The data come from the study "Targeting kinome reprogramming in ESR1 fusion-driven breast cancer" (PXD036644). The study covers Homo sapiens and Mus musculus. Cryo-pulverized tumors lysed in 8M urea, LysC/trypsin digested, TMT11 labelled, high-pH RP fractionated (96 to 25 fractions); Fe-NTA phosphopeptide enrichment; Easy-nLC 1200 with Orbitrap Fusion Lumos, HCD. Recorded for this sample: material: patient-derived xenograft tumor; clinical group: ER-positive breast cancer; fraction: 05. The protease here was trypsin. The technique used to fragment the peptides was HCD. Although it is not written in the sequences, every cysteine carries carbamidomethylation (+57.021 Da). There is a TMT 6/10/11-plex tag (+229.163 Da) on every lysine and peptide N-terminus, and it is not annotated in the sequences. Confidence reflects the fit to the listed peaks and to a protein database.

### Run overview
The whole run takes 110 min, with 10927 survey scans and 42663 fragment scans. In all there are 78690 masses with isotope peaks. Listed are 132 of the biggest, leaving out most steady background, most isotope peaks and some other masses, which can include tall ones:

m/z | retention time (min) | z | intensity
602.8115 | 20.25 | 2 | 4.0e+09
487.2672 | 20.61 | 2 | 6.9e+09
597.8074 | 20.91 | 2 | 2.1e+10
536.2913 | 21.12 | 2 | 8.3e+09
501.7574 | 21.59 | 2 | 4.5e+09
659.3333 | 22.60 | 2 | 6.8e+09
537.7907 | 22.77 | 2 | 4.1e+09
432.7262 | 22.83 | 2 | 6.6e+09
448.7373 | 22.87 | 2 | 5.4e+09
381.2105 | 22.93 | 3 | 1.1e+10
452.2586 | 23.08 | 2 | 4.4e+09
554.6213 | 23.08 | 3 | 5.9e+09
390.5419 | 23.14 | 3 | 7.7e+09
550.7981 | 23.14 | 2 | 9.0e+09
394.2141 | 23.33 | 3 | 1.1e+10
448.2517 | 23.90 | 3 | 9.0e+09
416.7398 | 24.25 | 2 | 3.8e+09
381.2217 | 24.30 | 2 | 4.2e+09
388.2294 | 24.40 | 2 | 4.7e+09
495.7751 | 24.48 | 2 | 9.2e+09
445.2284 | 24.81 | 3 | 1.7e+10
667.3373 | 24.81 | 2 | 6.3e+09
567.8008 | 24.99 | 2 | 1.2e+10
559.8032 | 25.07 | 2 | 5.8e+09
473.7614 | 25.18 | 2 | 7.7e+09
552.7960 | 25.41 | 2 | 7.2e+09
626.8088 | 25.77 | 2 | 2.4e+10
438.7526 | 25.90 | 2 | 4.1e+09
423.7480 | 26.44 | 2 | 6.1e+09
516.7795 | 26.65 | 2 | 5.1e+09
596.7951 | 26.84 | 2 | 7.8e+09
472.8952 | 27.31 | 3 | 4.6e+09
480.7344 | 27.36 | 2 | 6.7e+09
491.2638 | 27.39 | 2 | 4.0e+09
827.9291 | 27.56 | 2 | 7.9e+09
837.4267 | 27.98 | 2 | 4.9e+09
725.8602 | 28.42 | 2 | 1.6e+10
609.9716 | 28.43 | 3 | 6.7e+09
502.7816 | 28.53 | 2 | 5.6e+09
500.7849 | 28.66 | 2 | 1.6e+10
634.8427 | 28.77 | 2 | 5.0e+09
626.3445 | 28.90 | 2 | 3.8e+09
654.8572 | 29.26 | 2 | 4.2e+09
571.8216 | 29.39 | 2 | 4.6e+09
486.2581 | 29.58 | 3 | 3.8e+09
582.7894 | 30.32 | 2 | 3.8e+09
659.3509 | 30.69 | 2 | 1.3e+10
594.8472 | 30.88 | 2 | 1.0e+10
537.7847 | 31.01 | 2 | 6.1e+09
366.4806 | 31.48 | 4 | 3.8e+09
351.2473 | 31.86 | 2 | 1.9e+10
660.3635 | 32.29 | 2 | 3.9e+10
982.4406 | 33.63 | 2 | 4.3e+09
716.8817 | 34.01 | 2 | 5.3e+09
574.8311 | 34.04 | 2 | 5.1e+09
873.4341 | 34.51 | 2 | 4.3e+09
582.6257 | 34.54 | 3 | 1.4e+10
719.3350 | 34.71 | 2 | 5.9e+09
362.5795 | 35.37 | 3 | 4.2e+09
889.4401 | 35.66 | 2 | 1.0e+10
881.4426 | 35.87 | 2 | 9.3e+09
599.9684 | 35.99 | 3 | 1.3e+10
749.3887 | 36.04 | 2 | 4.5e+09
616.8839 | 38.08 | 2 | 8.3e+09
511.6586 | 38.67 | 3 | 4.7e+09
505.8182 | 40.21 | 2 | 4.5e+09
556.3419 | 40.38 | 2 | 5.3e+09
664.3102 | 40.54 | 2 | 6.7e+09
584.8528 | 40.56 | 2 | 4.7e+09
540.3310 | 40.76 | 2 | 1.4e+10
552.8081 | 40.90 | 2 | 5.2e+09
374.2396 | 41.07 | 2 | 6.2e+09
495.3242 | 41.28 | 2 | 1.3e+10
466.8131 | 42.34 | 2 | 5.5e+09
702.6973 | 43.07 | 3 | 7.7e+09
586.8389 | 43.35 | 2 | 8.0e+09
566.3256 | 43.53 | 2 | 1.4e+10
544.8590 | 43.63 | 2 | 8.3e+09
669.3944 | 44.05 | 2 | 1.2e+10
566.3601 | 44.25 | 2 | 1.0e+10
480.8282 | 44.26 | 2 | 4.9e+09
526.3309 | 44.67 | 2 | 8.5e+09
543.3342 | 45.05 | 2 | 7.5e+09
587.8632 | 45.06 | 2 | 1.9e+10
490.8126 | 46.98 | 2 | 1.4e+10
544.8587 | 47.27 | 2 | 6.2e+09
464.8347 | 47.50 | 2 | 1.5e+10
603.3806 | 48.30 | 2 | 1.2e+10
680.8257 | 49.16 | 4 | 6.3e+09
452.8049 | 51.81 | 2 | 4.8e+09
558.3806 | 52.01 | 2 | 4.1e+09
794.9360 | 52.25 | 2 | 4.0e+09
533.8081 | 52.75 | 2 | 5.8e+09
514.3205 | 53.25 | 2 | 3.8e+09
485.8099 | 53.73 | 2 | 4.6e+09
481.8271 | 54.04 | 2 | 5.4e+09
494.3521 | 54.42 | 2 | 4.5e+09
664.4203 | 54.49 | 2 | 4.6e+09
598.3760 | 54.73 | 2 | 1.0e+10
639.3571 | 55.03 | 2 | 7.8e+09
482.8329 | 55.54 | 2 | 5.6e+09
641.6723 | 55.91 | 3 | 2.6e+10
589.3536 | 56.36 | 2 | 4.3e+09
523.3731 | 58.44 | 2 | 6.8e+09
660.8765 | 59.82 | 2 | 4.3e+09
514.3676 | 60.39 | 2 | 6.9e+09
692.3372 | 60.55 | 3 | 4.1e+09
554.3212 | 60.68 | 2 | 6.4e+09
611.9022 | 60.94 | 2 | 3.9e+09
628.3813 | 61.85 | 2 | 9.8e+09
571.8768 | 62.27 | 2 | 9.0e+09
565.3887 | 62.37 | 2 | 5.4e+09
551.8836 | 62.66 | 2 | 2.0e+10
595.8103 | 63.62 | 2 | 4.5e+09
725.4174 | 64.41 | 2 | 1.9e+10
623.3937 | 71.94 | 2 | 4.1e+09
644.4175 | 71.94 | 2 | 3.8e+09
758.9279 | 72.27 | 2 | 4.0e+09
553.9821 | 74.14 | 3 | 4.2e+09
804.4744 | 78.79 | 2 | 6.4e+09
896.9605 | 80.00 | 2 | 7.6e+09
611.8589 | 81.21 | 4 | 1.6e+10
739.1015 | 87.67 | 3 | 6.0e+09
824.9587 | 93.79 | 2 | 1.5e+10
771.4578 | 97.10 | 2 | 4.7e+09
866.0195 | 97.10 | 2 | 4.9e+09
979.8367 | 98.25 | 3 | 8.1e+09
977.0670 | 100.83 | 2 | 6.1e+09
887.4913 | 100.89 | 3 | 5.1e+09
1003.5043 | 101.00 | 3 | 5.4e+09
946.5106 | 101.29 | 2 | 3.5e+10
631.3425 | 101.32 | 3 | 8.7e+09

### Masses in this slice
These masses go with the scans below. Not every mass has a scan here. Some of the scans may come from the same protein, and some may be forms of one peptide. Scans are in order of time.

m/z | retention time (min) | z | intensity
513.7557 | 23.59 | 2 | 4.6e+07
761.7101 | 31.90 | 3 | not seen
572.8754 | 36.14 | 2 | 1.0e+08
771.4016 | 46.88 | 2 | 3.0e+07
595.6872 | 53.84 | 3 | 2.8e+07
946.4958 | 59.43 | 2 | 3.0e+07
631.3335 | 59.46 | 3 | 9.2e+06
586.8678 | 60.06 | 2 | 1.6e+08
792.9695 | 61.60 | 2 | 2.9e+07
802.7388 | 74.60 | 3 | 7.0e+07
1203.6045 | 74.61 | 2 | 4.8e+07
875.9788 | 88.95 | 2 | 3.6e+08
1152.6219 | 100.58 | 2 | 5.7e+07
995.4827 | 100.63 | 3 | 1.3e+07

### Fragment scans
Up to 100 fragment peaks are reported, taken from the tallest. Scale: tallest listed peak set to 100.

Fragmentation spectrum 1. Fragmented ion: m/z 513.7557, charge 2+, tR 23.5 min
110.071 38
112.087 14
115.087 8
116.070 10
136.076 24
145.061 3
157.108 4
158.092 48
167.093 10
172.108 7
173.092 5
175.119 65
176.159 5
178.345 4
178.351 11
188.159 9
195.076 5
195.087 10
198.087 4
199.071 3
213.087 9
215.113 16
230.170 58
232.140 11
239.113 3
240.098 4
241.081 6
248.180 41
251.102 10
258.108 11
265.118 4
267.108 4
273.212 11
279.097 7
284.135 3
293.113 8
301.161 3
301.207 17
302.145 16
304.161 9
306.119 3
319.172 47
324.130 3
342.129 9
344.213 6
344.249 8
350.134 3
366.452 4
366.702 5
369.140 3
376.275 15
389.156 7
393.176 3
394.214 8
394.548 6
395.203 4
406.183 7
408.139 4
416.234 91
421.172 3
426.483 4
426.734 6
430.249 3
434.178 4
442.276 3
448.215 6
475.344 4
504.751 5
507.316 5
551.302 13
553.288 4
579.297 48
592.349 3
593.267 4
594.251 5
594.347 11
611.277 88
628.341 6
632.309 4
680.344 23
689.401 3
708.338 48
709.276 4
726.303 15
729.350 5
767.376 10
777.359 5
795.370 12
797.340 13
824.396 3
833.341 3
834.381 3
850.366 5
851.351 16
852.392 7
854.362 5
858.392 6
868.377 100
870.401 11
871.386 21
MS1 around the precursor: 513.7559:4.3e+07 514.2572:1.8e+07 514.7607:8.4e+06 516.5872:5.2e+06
Candidates: unassigned

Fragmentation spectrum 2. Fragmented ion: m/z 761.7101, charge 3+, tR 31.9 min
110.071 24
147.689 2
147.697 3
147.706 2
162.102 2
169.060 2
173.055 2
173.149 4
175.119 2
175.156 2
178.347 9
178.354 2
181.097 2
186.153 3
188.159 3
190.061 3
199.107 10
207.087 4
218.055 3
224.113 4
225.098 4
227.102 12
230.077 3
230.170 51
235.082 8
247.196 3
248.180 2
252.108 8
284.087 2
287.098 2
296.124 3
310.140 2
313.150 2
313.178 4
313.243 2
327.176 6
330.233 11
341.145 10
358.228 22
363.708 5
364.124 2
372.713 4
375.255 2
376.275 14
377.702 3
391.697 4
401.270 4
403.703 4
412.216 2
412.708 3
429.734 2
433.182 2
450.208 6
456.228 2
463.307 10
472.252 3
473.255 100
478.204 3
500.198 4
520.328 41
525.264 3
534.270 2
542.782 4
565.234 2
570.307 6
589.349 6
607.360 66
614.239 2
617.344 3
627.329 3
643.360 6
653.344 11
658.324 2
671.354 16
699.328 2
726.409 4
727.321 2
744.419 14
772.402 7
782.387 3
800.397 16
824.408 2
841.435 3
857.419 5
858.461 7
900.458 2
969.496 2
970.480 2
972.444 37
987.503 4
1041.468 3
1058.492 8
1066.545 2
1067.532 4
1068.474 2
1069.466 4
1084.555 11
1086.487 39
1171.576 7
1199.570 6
Candidates:
1. QDPTEGDNLPENHSGSK	near certain
Source protein: Alsin (ALS2, Q96Q42)
Labelled peaks:
ion	m/z
H immonium	110.071
internal GD	173.055
internal PT-18	181.097
internal PT	199.107
internal HS-18	207.087
internal NH-28	224.113
internal HS	225.098
internal PE	227.102
internal DN	230.077
tag ion	230.170
internal NH	252.108
internal GDN	287.098
a(1)	330.233
internal PEN	341.145
b(1)	358.228
y(5)-18^2	363.708
y(5)^2	372.713
y(1)	376.275
y(6)^2	429.734
b(2)-17	456.228
y(2)	463.307
b(2)	473.255
internal PENH	478.204
internal PTEGD	500.198
y(3)	520.328
y(8)-17^2	534.270
y(8)^2	542.782
internal PENHS	565.234
b(3)	570.307
y(4)-18	589.349
y(4)	607.360
internal PTEGDN	614.239
a(4)	643.360
b(4)-18	653.344
b(4)	671.354
y(5)-18	726.409
y(5)	744.419
a(5)	772.402
b(5)-18	782.387
b(5)	800.397
y(6)-17	841.435
b(6)	857.419
y(6)	858.461
y(7)-18	969.496
y(7)-17	970.480
b(7)	972.444
y(7)	987.503
a(8)	1058.492
y(8)-18	1066.545
y(8)-17	1067.532
b(8)-18	1068.474
b(8)-17	1069.466
y(8)	1084.555
b(8)	1086.487
a(9)	1171.576
b(9)	1199.570

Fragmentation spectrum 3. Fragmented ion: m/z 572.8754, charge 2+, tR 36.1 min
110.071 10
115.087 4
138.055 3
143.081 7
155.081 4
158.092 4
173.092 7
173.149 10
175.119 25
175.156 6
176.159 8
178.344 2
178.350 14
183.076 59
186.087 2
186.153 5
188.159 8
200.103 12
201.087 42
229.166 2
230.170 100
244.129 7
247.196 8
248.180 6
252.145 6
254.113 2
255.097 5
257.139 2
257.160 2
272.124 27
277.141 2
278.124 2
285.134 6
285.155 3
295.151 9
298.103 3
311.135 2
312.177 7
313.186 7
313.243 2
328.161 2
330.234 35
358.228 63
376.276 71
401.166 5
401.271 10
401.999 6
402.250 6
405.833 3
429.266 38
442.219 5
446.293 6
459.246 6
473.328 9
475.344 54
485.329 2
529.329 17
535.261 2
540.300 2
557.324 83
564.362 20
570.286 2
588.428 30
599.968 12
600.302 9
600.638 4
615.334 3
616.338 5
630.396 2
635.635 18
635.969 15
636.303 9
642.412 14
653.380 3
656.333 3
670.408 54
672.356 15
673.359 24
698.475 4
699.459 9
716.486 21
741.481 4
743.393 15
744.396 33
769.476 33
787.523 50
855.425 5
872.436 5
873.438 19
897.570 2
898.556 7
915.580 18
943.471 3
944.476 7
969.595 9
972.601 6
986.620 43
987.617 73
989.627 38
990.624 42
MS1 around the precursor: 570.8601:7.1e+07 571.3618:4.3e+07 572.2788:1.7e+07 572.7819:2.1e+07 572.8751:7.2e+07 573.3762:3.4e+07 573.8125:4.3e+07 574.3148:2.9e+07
Candidates: unknown

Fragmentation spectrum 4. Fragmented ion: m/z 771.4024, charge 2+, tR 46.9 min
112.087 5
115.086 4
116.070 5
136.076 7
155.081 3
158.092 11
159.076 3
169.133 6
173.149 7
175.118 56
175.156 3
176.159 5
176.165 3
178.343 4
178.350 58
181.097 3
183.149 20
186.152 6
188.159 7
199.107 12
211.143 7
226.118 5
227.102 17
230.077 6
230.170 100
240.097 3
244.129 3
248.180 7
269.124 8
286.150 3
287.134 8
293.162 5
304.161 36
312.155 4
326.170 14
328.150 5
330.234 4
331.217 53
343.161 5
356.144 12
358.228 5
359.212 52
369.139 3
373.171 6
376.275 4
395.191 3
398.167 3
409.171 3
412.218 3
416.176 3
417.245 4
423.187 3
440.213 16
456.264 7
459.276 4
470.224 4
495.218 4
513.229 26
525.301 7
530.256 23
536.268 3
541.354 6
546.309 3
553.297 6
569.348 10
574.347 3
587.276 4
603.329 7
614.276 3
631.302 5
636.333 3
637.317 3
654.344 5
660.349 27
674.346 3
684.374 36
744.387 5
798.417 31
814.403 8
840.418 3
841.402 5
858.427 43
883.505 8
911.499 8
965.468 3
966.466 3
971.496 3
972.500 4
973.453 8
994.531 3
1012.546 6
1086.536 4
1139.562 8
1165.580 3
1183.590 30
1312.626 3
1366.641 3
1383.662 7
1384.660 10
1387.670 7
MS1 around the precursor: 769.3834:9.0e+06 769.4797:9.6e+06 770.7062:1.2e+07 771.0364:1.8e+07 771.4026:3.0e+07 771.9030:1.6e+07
Candidates:
1. EPIDNLTPEER	near certain
Source protein: RNA-binding protein 39 (RBM39, Q14498)
Labelled peaks:
ion	m/z
R-17 immonium	112.087
y(1)-17	158.092
y(1)	175.118
internal TP-18	181.097
internal PI-28	183.149
internal TP	199.107
internal PI	211.143
internal PE	227.102
internal DN	230.077
tag ion	230.170
y(2)-18	286.150
y(2)-17	287.134
y(2)	304.161
internal PID	326.170
internal TPE	328.150
a(1)	331.217
internal IDN	343.161
internal PEE	356.144
b(1)	359.212
y(3)-17	416.176
internal PIDN	440.213
b(2)	456.264
y(4)-17	513.229
y(4)	530.256
a(3)	541.354
internal PIDNL	553.297
b(3)	569.348
y(5)-17	614.276
y(5)	631.302
internal PIDNLT	654.344
b(4)	684.374
y(6)	744.387
b(5)	798.417
y(7)-18	840.418
y(7)-17	841.402
y(7)	858.427
a(6)	883.505
b(6)	911.499
y(8)	973.453
b(7)-18	994.531
b(7)	1012.546
y(9)	1086.536
y(10)-18	1165.580
y(10)	1183.590

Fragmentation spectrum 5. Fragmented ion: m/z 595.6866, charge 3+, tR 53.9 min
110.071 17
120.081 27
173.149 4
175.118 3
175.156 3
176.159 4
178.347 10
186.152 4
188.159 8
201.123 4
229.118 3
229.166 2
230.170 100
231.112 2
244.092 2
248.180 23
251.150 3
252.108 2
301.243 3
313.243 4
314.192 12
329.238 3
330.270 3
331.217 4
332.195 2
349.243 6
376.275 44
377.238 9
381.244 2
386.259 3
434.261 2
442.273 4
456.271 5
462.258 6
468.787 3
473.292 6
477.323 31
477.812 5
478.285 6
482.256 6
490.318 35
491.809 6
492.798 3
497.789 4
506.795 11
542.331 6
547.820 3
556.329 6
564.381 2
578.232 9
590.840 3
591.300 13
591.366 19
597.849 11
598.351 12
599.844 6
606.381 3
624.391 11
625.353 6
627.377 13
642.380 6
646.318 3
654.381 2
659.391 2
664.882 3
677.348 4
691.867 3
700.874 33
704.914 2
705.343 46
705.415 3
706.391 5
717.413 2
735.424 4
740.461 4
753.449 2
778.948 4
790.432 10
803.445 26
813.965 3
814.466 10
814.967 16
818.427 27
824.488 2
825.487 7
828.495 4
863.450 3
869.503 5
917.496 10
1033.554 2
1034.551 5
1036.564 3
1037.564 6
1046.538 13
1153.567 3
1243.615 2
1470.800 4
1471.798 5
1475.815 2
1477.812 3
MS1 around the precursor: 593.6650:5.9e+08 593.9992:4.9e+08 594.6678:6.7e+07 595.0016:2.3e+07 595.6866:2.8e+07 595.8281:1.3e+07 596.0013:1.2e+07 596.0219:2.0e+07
Candidates:
1. FTFKPDTNK	near certain
Source protein: Pseudouridylate synthase PUS7L (PUS7L, Q9H0K6)
Labelled peaks:
ion	m/z
F immonium	120.081
tag ion	230.170
a(1)	349.243
y(1)	376.275
b(1)	377.238
y(2)-17	473.292
b(2)	478.285
y(2)	490.318
b(4)^2	491.809
y(3)	591.366
b(6)^2	597.849
b(6)^2+i	598.351
internal TFK	606.381
b(3)	625.353
y(8)^2	704.914
y(8)^2+i	705.415
y(4)	706.391
internal FKPD	717.413
y(5)	803.445

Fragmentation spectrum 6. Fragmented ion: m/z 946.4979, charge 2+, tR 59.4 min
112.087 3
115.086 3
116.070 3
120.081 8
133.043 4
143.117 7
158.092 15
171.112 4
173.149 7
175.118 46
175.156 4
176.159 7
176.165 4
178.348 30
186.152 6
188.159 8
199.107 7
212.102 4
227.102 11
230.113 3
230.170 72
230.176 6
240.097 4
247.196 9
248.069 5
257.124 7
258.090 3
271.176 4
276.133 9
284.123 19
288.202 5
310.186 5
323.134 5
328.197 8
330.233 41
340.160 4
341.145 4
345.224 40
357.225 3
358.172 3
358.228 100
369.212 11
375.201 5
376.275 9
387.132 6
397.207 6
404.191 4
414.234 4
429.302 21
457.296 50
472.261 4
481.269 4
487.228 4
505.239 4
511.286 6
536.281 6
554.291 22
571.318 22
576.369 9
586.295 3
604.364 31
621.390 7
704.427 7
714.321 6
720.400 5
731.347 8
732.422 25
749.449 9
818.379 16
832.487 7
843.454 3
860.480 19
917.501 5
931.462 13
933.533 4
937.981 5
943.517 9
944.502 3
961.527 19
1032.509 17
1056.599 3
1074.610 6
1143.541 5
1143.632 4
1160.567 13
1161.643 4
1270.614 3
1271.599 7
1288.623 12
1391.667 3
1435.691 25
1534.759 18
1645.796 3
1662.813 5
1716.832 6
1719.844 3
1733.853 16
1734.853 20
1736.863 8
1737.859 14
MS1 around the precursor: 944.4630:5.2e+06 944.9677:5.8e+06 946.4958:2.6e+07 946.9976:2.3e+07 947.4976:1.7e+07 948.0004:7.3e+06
Candidates:
1. QVFQQTISCPEGLR	near certain
Source protein: Interferon regulatory factor 3 (IRF3, Q14653)
Labelled peaks:
ion	m/z
R-17 immonium	112.087
F immonium	120.081
C(cam) immonium	133.043
internal GL-28	143.117
y(1)-17	158.092
internal GL	171.112
y(1)	175.118
internal PE-28	199.107
internal QT-18	212.102
internal PE	227.102
internal QT	230.113
tag ion	230.170
internal SC	248.069
internal QQ	257.124
internal CP	258.090
y(2)-17	271.176
internal FQ	276.133
internal PEG	284.123
y(2)	288.202
y(3)-17	328.197
a(1)	330.233
internal QQT-18	340.160
y(3)	345.224
internal QQT	358.172
b(1)	358.228
internal VFQ	375.201
internal CPE	387.132
internal PEGL	397.207
internal FQQ	404.191
a(2)	429.302
b(2)	457.296
internal FQQT	505.239
y(5)-17	554.291
y(5)	571.318
a(3)	576.369
b(3)	604.364
a(4)	704.427
y(6)-17	714.321
y(6)	731.347
b(4)	732.422
y(7)	818.379
a(5)	832.487
b(5)-17	843.454
b(5)	860.480
y(8)	931.462
a(6)	933.533
prec-17^2	937.981
b(6)-18	943.517
b(6)-17	944.502
b(6)	961.527
y(9)	1032.509
b(7)-18	1056.599
b(7)	1074.610
y(10)-17	1143.541
b(8)-18	1143.632
y(10)	1160.567
b(8)	1161.643
y(11)-18	1270.614
y(11)-17	1271.599
y(11)	1288.623
y(12)	1435.691
y(13)	1534.759

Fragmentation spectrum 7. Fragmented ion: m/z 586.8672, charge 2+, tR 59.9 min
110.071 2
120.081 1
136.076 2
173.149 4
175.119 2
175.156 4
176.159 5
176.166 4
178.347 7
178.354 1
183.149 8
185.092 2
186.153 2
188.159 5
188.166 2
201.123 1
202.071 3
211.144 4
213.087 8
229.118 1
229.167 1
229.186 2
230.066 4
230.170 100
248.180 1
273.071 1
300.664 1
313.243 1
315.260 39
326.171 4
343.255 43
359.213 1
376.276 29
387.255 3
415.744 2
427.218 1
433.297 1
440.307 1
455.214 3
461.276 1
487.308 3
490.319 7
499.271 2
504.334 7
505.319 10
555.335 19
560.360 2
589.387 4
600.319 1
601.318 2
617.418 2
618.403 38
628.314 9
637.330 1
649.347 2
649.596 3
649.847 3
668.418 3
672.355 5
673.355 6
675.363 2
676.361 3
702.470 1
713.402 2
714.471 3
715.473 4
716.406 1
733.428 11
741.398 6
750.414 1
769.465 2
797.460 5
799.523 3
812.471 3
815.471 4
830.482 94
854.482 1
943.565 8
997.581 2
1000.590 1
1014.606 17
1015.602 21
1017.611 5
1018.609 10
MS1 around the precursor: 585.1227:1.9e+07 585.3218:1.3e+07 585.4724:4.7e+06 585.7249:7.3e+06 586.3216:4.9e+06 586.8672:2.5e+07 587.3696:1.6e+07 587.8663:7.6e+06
Candidates:
1. LPGWGGK	likely
Source protein: Alsin (ALS2, Q96Q42), if the peptide is right
Labelled peaks:
ion	m/z
tag ion	230.170
a(1)	315.260
b(1)	343.255
y(1)	376.276
y(6)^2	415.744
y(2)	433.297
b(2)	440.307
y(3)	490.319
y(5)	733.428
b(6)	797.460
y(6)	830.482

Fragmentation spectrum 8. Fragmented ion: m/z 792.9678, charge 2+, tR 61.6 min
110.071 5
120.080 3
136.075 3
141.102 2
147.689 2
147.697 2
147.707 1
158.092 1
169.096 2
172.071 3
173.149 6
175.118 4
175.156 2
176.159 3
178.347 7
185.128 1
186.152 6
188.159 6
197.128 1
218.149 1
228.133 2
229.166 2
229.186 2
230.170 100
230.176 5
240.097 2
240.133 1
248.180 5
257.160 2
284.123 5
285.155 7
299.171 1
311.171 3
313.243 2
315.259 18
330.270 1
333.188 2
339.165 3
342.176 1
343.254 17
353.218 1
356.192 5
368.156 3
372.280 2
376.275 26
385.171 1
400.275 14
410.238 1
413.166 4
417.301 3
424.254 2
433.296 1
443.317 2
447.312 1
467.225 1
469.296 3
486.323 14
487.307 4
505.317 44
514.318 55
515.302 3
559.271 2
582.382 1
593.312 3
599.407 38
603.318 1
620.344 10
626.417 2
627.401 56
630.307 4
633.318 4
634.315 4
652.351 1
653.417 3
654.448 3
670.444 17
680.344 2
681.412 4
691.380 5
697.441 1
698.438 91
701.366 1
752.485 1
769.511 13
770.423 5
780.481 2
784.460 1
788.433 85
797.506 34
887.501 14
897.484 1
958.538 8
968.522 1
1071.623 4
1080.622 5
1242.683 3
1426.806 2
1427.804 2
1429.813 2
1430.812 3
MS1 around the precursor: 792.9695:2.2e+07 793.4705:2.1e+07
Candidates:
1. LGNLAVPADEK	near certain
Source protein: Alsin (ALS2, Q96Q42)
Labelled peaks:
ion	m/z
internal PA-28	141.102
internal PA	169.096
internal GN	172.071
internal LA	185.128
internal VP	197.128
internal NL	228.133
tag ion	230.170
internal PAD	284.123
internal GNL	285.155
internal NLA	299.171
a(1)	315.259
b(1)	343.254
internal GNLA	356.192
a(2)	372.280
y(1)	376.275
b(2)	400.275
internal PADE	413.166
a(3)	486.323
y(2)-18	487.307
y(2)	505.317
b(3)	514.318
a(4)	599.407
y(3)-17	603.318
y(3)	620.344
b(4)	627.401
a(5)	670.444
b(5)-17	681.412
y(4)	691.380
b(5)	698.438
a(6)	769.511
y(5)-18	770.423
b(6)-17	780.481
prec-17^2	784.460
y(5)	788.433
b(6)	797.506
y(6)	887.501
y(7)	958.538
y(8)	1071.623
b(9)	1080.622
y(10)	1242.683

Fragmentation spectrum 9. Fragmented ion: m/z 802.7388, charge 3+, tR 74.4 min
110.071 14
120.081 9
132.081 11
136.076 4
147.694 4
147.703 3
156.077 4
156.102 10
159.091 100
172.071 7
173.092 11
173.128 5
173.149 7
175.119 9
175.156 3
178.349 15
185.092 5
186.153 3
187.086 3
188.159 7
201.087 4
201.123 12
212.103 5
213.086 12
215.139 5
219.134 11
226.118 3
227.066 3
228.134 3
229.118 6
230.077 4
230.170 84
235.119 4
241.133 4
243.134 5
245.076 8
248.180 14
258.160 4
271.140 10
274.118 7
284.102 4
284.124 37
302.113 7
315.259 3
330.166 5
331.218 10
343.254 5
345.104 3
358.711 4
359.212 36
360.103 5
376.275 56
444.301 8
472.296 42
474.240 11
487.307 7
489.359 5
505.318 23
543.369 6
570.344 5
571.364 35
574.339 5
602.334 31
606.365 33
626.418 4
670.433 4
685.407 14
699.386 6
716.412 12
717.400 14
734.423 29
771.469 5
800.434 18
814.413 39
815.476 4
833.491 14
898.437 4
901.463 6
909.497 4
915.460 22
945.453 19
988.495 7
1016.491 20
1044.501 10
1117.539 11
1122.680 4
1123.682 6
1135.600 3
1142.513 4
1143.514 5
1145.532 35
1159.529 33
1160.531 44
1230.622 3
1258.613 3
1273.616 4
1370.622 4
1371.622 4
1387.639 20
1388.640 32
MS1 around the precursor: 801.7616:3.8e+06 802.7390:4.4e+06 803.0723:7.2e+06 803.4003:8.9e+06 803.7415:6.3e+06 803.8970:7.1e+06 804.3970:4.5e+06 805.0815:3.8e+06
Candidates:
1. ELVNDDEDIDWVQTEK	near certain
Source protein: Protein kinase C iota type (PRKCI, P41743)
Labelled peaks:
ion	m/z
W immonium	159.091
internal DI-28	201.123
internal DE-18	227.066
internal VQ	228.134
internal DI	229.118
internal ND	230.077
tag ion	230.170
internal DE	245.076
internal DW-28	274.118
internal DW	302.113
a(1)	331.218
internal NDD	345.104
y(4)-18^2	358.711
b(1)	359.212
internal DDE	360.103
y(1)	376.275
a(2)	444.301
b(2)	472.296
y(2)-18	487.307
y(2)	505.318
a(3)	543.369
b(3)	571.364
y(3)	606.365
b(4)	685.407
y(4)-18	716.412
y(4)-17	717.400
y(4)	734.423
b(5)	800.434
y(5)-18	815.476
y(5)	833.491
b(6)-17	898.437
b(6)	915.460
b(7)	1044.501
b(8)-17	1142.513
b(8)-17+i	1143.514
b(8)	1159.529
b(8)+i	1160.531
b(10)-17	1370.622
b(10)-17+i	1371.622
b(10)	1387.639
b(10)+i	1388.640

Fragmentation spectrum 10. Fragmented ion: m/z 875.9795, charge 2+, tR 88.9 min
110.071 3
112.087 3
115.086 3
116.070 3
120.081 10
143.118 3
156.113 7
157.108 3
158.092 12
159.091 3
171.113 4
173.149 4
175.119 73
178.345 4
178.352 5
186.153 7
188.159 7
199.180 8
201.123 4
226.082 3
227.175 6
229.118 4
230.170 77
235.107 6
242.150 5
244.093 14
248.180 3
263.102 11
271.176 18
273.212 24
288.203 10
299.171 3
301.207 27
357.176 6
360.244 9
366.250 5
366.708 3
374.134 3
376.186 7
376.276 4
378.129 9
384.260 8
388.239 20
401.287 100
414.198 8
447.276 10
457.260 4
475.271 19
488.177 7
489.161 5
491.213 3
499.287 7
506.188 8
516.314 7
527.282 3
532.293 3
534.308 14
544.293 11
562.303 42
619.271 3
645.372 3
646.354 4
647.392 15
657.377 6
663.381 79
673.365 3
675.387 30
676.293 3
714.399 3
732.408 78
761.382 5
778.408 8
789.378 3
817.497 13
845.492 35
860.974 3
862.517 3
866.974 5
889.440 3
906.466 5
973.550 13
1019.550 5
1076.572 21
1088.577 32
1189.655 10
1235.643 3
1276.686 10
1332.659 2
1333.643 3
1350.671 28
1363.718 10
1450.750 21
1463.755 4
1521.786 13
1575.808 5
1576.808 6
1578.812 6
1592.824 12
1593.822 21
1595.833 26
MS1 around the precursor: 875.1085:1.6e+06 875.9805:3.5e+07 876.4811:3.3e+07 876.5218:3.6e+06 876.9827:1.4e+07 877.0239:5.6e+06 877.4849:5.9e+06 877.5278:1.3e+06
Candidates:
1. ASSSLGLQDFDLLR	near certain
Source protein: Protein kinase C iota type (PRKCI, P41743)
Labelled peaks:
ion	m/z
R-17 immonium	112.087
F immonium	120.081
internal LG-28	143.118
y(1)-18	157.108
y(1)-17	158.092
internal LG	171.113
y(1)	175.119
internal LL-28	199.180
internal SL	201.123
internal LL	227.175
internal DL	229.118
tag ion	230.170
internal DF-28	235.107
internal LQ	242.150
internal QD	244.093
internal DF	263.102
y(2)-17	271.176
a(1)	273.212
y(2)	288.203
internal GLQ	299.171
b(1)	301.207
internal LQD	357.176
a(2)	360.244
internal FDL	376.186
internal DFD	378.129
y(3)-17	384.260
b(2)	388.239
y(3)	401.287
internal GLQD	414.198
a(3)	447.276
b(3)-18	457.260
b(3)	475.271
internal DFDL	491.213
y(4)-17	499.287
internal QDFD	506.188
y(4)	516.314
a(4)	534.308
b(4)-18	544.293
b(4)	562.303
y(5)-18	645.372
y(5)-17	646.354
a(5)	647.392
b(5)-18	657.377
y(5)	663.381
y(12)-18^2	673.365
b(5)	675.387
b(6)-18	714.399
b(6)	732.408
y(6)-17	761.382
y(6)	778.408
a(7)	817.497
b(7)	845.492
prec-18^2	866.974
y(7)-17	889.440
y(7)	906.466
b(8)	973.550
y(8)	1019.550
y(9)	1076.572
b(9)	1088.577
y(10)	1189.655
b(10)	1235.643
y(11)	1276.686
b(11)-18	1332.659
b(11)-17	1333.643
b(11)	1350.671
y(12)	1363.718
y(13)	1450.750
b(12)	1463.755

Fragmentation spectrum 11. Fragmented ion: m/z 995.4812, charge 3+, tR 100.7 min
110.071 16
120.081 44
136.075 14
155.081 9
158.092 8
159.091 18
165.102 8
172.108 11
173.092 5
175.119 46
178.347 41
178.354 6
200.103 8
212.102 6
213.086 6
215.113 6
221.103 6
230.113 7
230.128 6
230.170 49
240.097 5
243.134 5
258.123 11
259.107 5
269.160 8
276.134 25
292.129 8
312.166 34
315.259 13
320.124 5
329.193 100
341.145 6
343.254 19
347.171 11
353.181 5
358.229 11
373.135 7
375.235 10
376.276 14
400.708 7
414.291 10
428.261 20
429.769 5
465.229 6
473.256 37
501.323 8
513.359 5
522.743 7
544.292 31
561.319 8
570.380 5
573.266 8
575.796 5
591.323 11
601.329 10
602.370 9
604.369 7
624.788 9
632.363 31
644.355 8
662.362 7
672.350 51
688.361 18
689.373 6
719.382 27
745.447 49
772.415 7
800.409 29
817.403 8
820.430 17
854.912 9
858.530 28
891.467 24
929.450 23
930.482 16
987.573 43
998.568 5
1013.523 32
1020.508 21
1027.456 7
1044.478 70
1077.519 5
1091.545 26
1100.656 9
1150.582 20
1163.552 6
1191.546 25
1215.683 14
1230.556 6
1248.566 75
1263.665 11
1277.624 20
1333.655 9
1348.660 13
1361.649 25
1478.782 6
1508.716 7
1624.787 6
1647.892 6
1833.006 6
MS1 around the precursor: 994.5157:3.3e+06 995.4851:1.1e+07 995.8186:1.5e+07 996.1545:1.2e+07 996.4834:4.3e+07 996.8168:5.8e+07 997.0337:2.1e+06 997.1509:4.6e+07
Candidates:
1. QDAQQEDFGIFQAWAEATGAYVPGR	near certain
Source protein: Interferon regulatory factor 3 (IRF3, Q14653)
Labelled peaks:
ion	m/z
F immonium	120.081
Y immonium	136.075
internal PG	155.081
y(1)-17	158.092
W immonium	159.091
y(3)^2	165.102
internal AQ-28	172.108
internal AT	173.092
y(1)	175.119
internal AQ	200.103
internal ATG-18	212.102
y(2)-17	215.113
internal ATG	230.113
internal AW-28	230.128
tag ion	230.170
internal AW	258.123
internal FQ	276.134
internal GAY	292.129
y(3)-17	312.166
internal DFG	320.124
y(3)	329.193
internal FQA	347.171
b(1)	358.229
internal QED	373.135
y(4)	428.261
b(2)	473.256
b(3)	544.292
y(5)	591.323
a(4)	644.355
y(6)	662.362
b(4)	672.350
y(7)	719.382
a(5)	772.415
b(5)	800.409
y(8)	820.430
y(9)	891.467
b(6)	929.450
y(10)	1020.508
b(7)-17	1027.456
b(7)	1044.478
y(11)	1091.545
a(8)	1163.552
b(8)	1191.546
b(9)-18	1230.556
b(9)	1248.566
y(12)	1277.624
a(10)	1333.655
y(13)	1348.660
b(10)	1361.649
b(11)	1508.716

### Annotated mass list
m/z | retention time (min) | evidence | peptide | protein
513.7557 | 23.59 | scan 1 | unassigned | -
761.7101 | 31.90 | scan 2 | QDPTEGDNLPENHSGSK | ALS2
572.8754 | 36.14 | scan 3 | unassigned | -
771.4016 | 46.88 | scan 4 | EPIDNLTPEER | RBM39
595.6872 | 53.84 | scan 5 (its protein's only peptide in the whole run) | FTFKPDTNK | PUS7L (rests on one peptide)
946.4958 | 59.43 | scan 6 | QVFQQTISCPEGLR | IRF3
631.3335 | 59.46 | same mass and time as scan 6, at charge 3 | QVFQQTISCPEGLR | IRF3
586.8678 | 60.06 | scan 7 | LPGWGGK (uncertain) | ALS2, if the peptide is right
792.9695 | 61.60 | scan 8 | LGNLAVPADEK | ALS2
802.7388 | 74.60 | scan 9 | ELVNDDEDIDWVQTEK | PRKCI
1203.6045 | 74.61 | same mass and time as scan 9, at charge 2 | ELVNDDEDIDWVQTEK | PRKCI
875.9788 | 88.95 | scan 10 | ASSSLGLQDFDLLR | PRKCI
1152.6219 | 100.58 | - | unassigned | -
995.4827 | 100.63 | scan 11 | QDAQQEDFGIFQAWAEATGAYVPGR | IRF3

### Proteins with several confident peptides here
- Scans 2 and 8: 2 peptides of Alsin (ALS2, Q96Q42). These scans cover residues 641-657 and 1282-1292 of its 1657 residues. Scan 7 may belong here too.
- Scans 6 and 11: 2 peptides of Interferon regulatory factor 3 (IRF3, Q14653). These scans cover residues 44-68 and 214-227 of its 427 residues.
- Scans 9 and 10: 2 peptides of Protein kinase C iota type (PRKCI, P41743). These scans cover residues 245-258 and 288-303 of its 596 residues.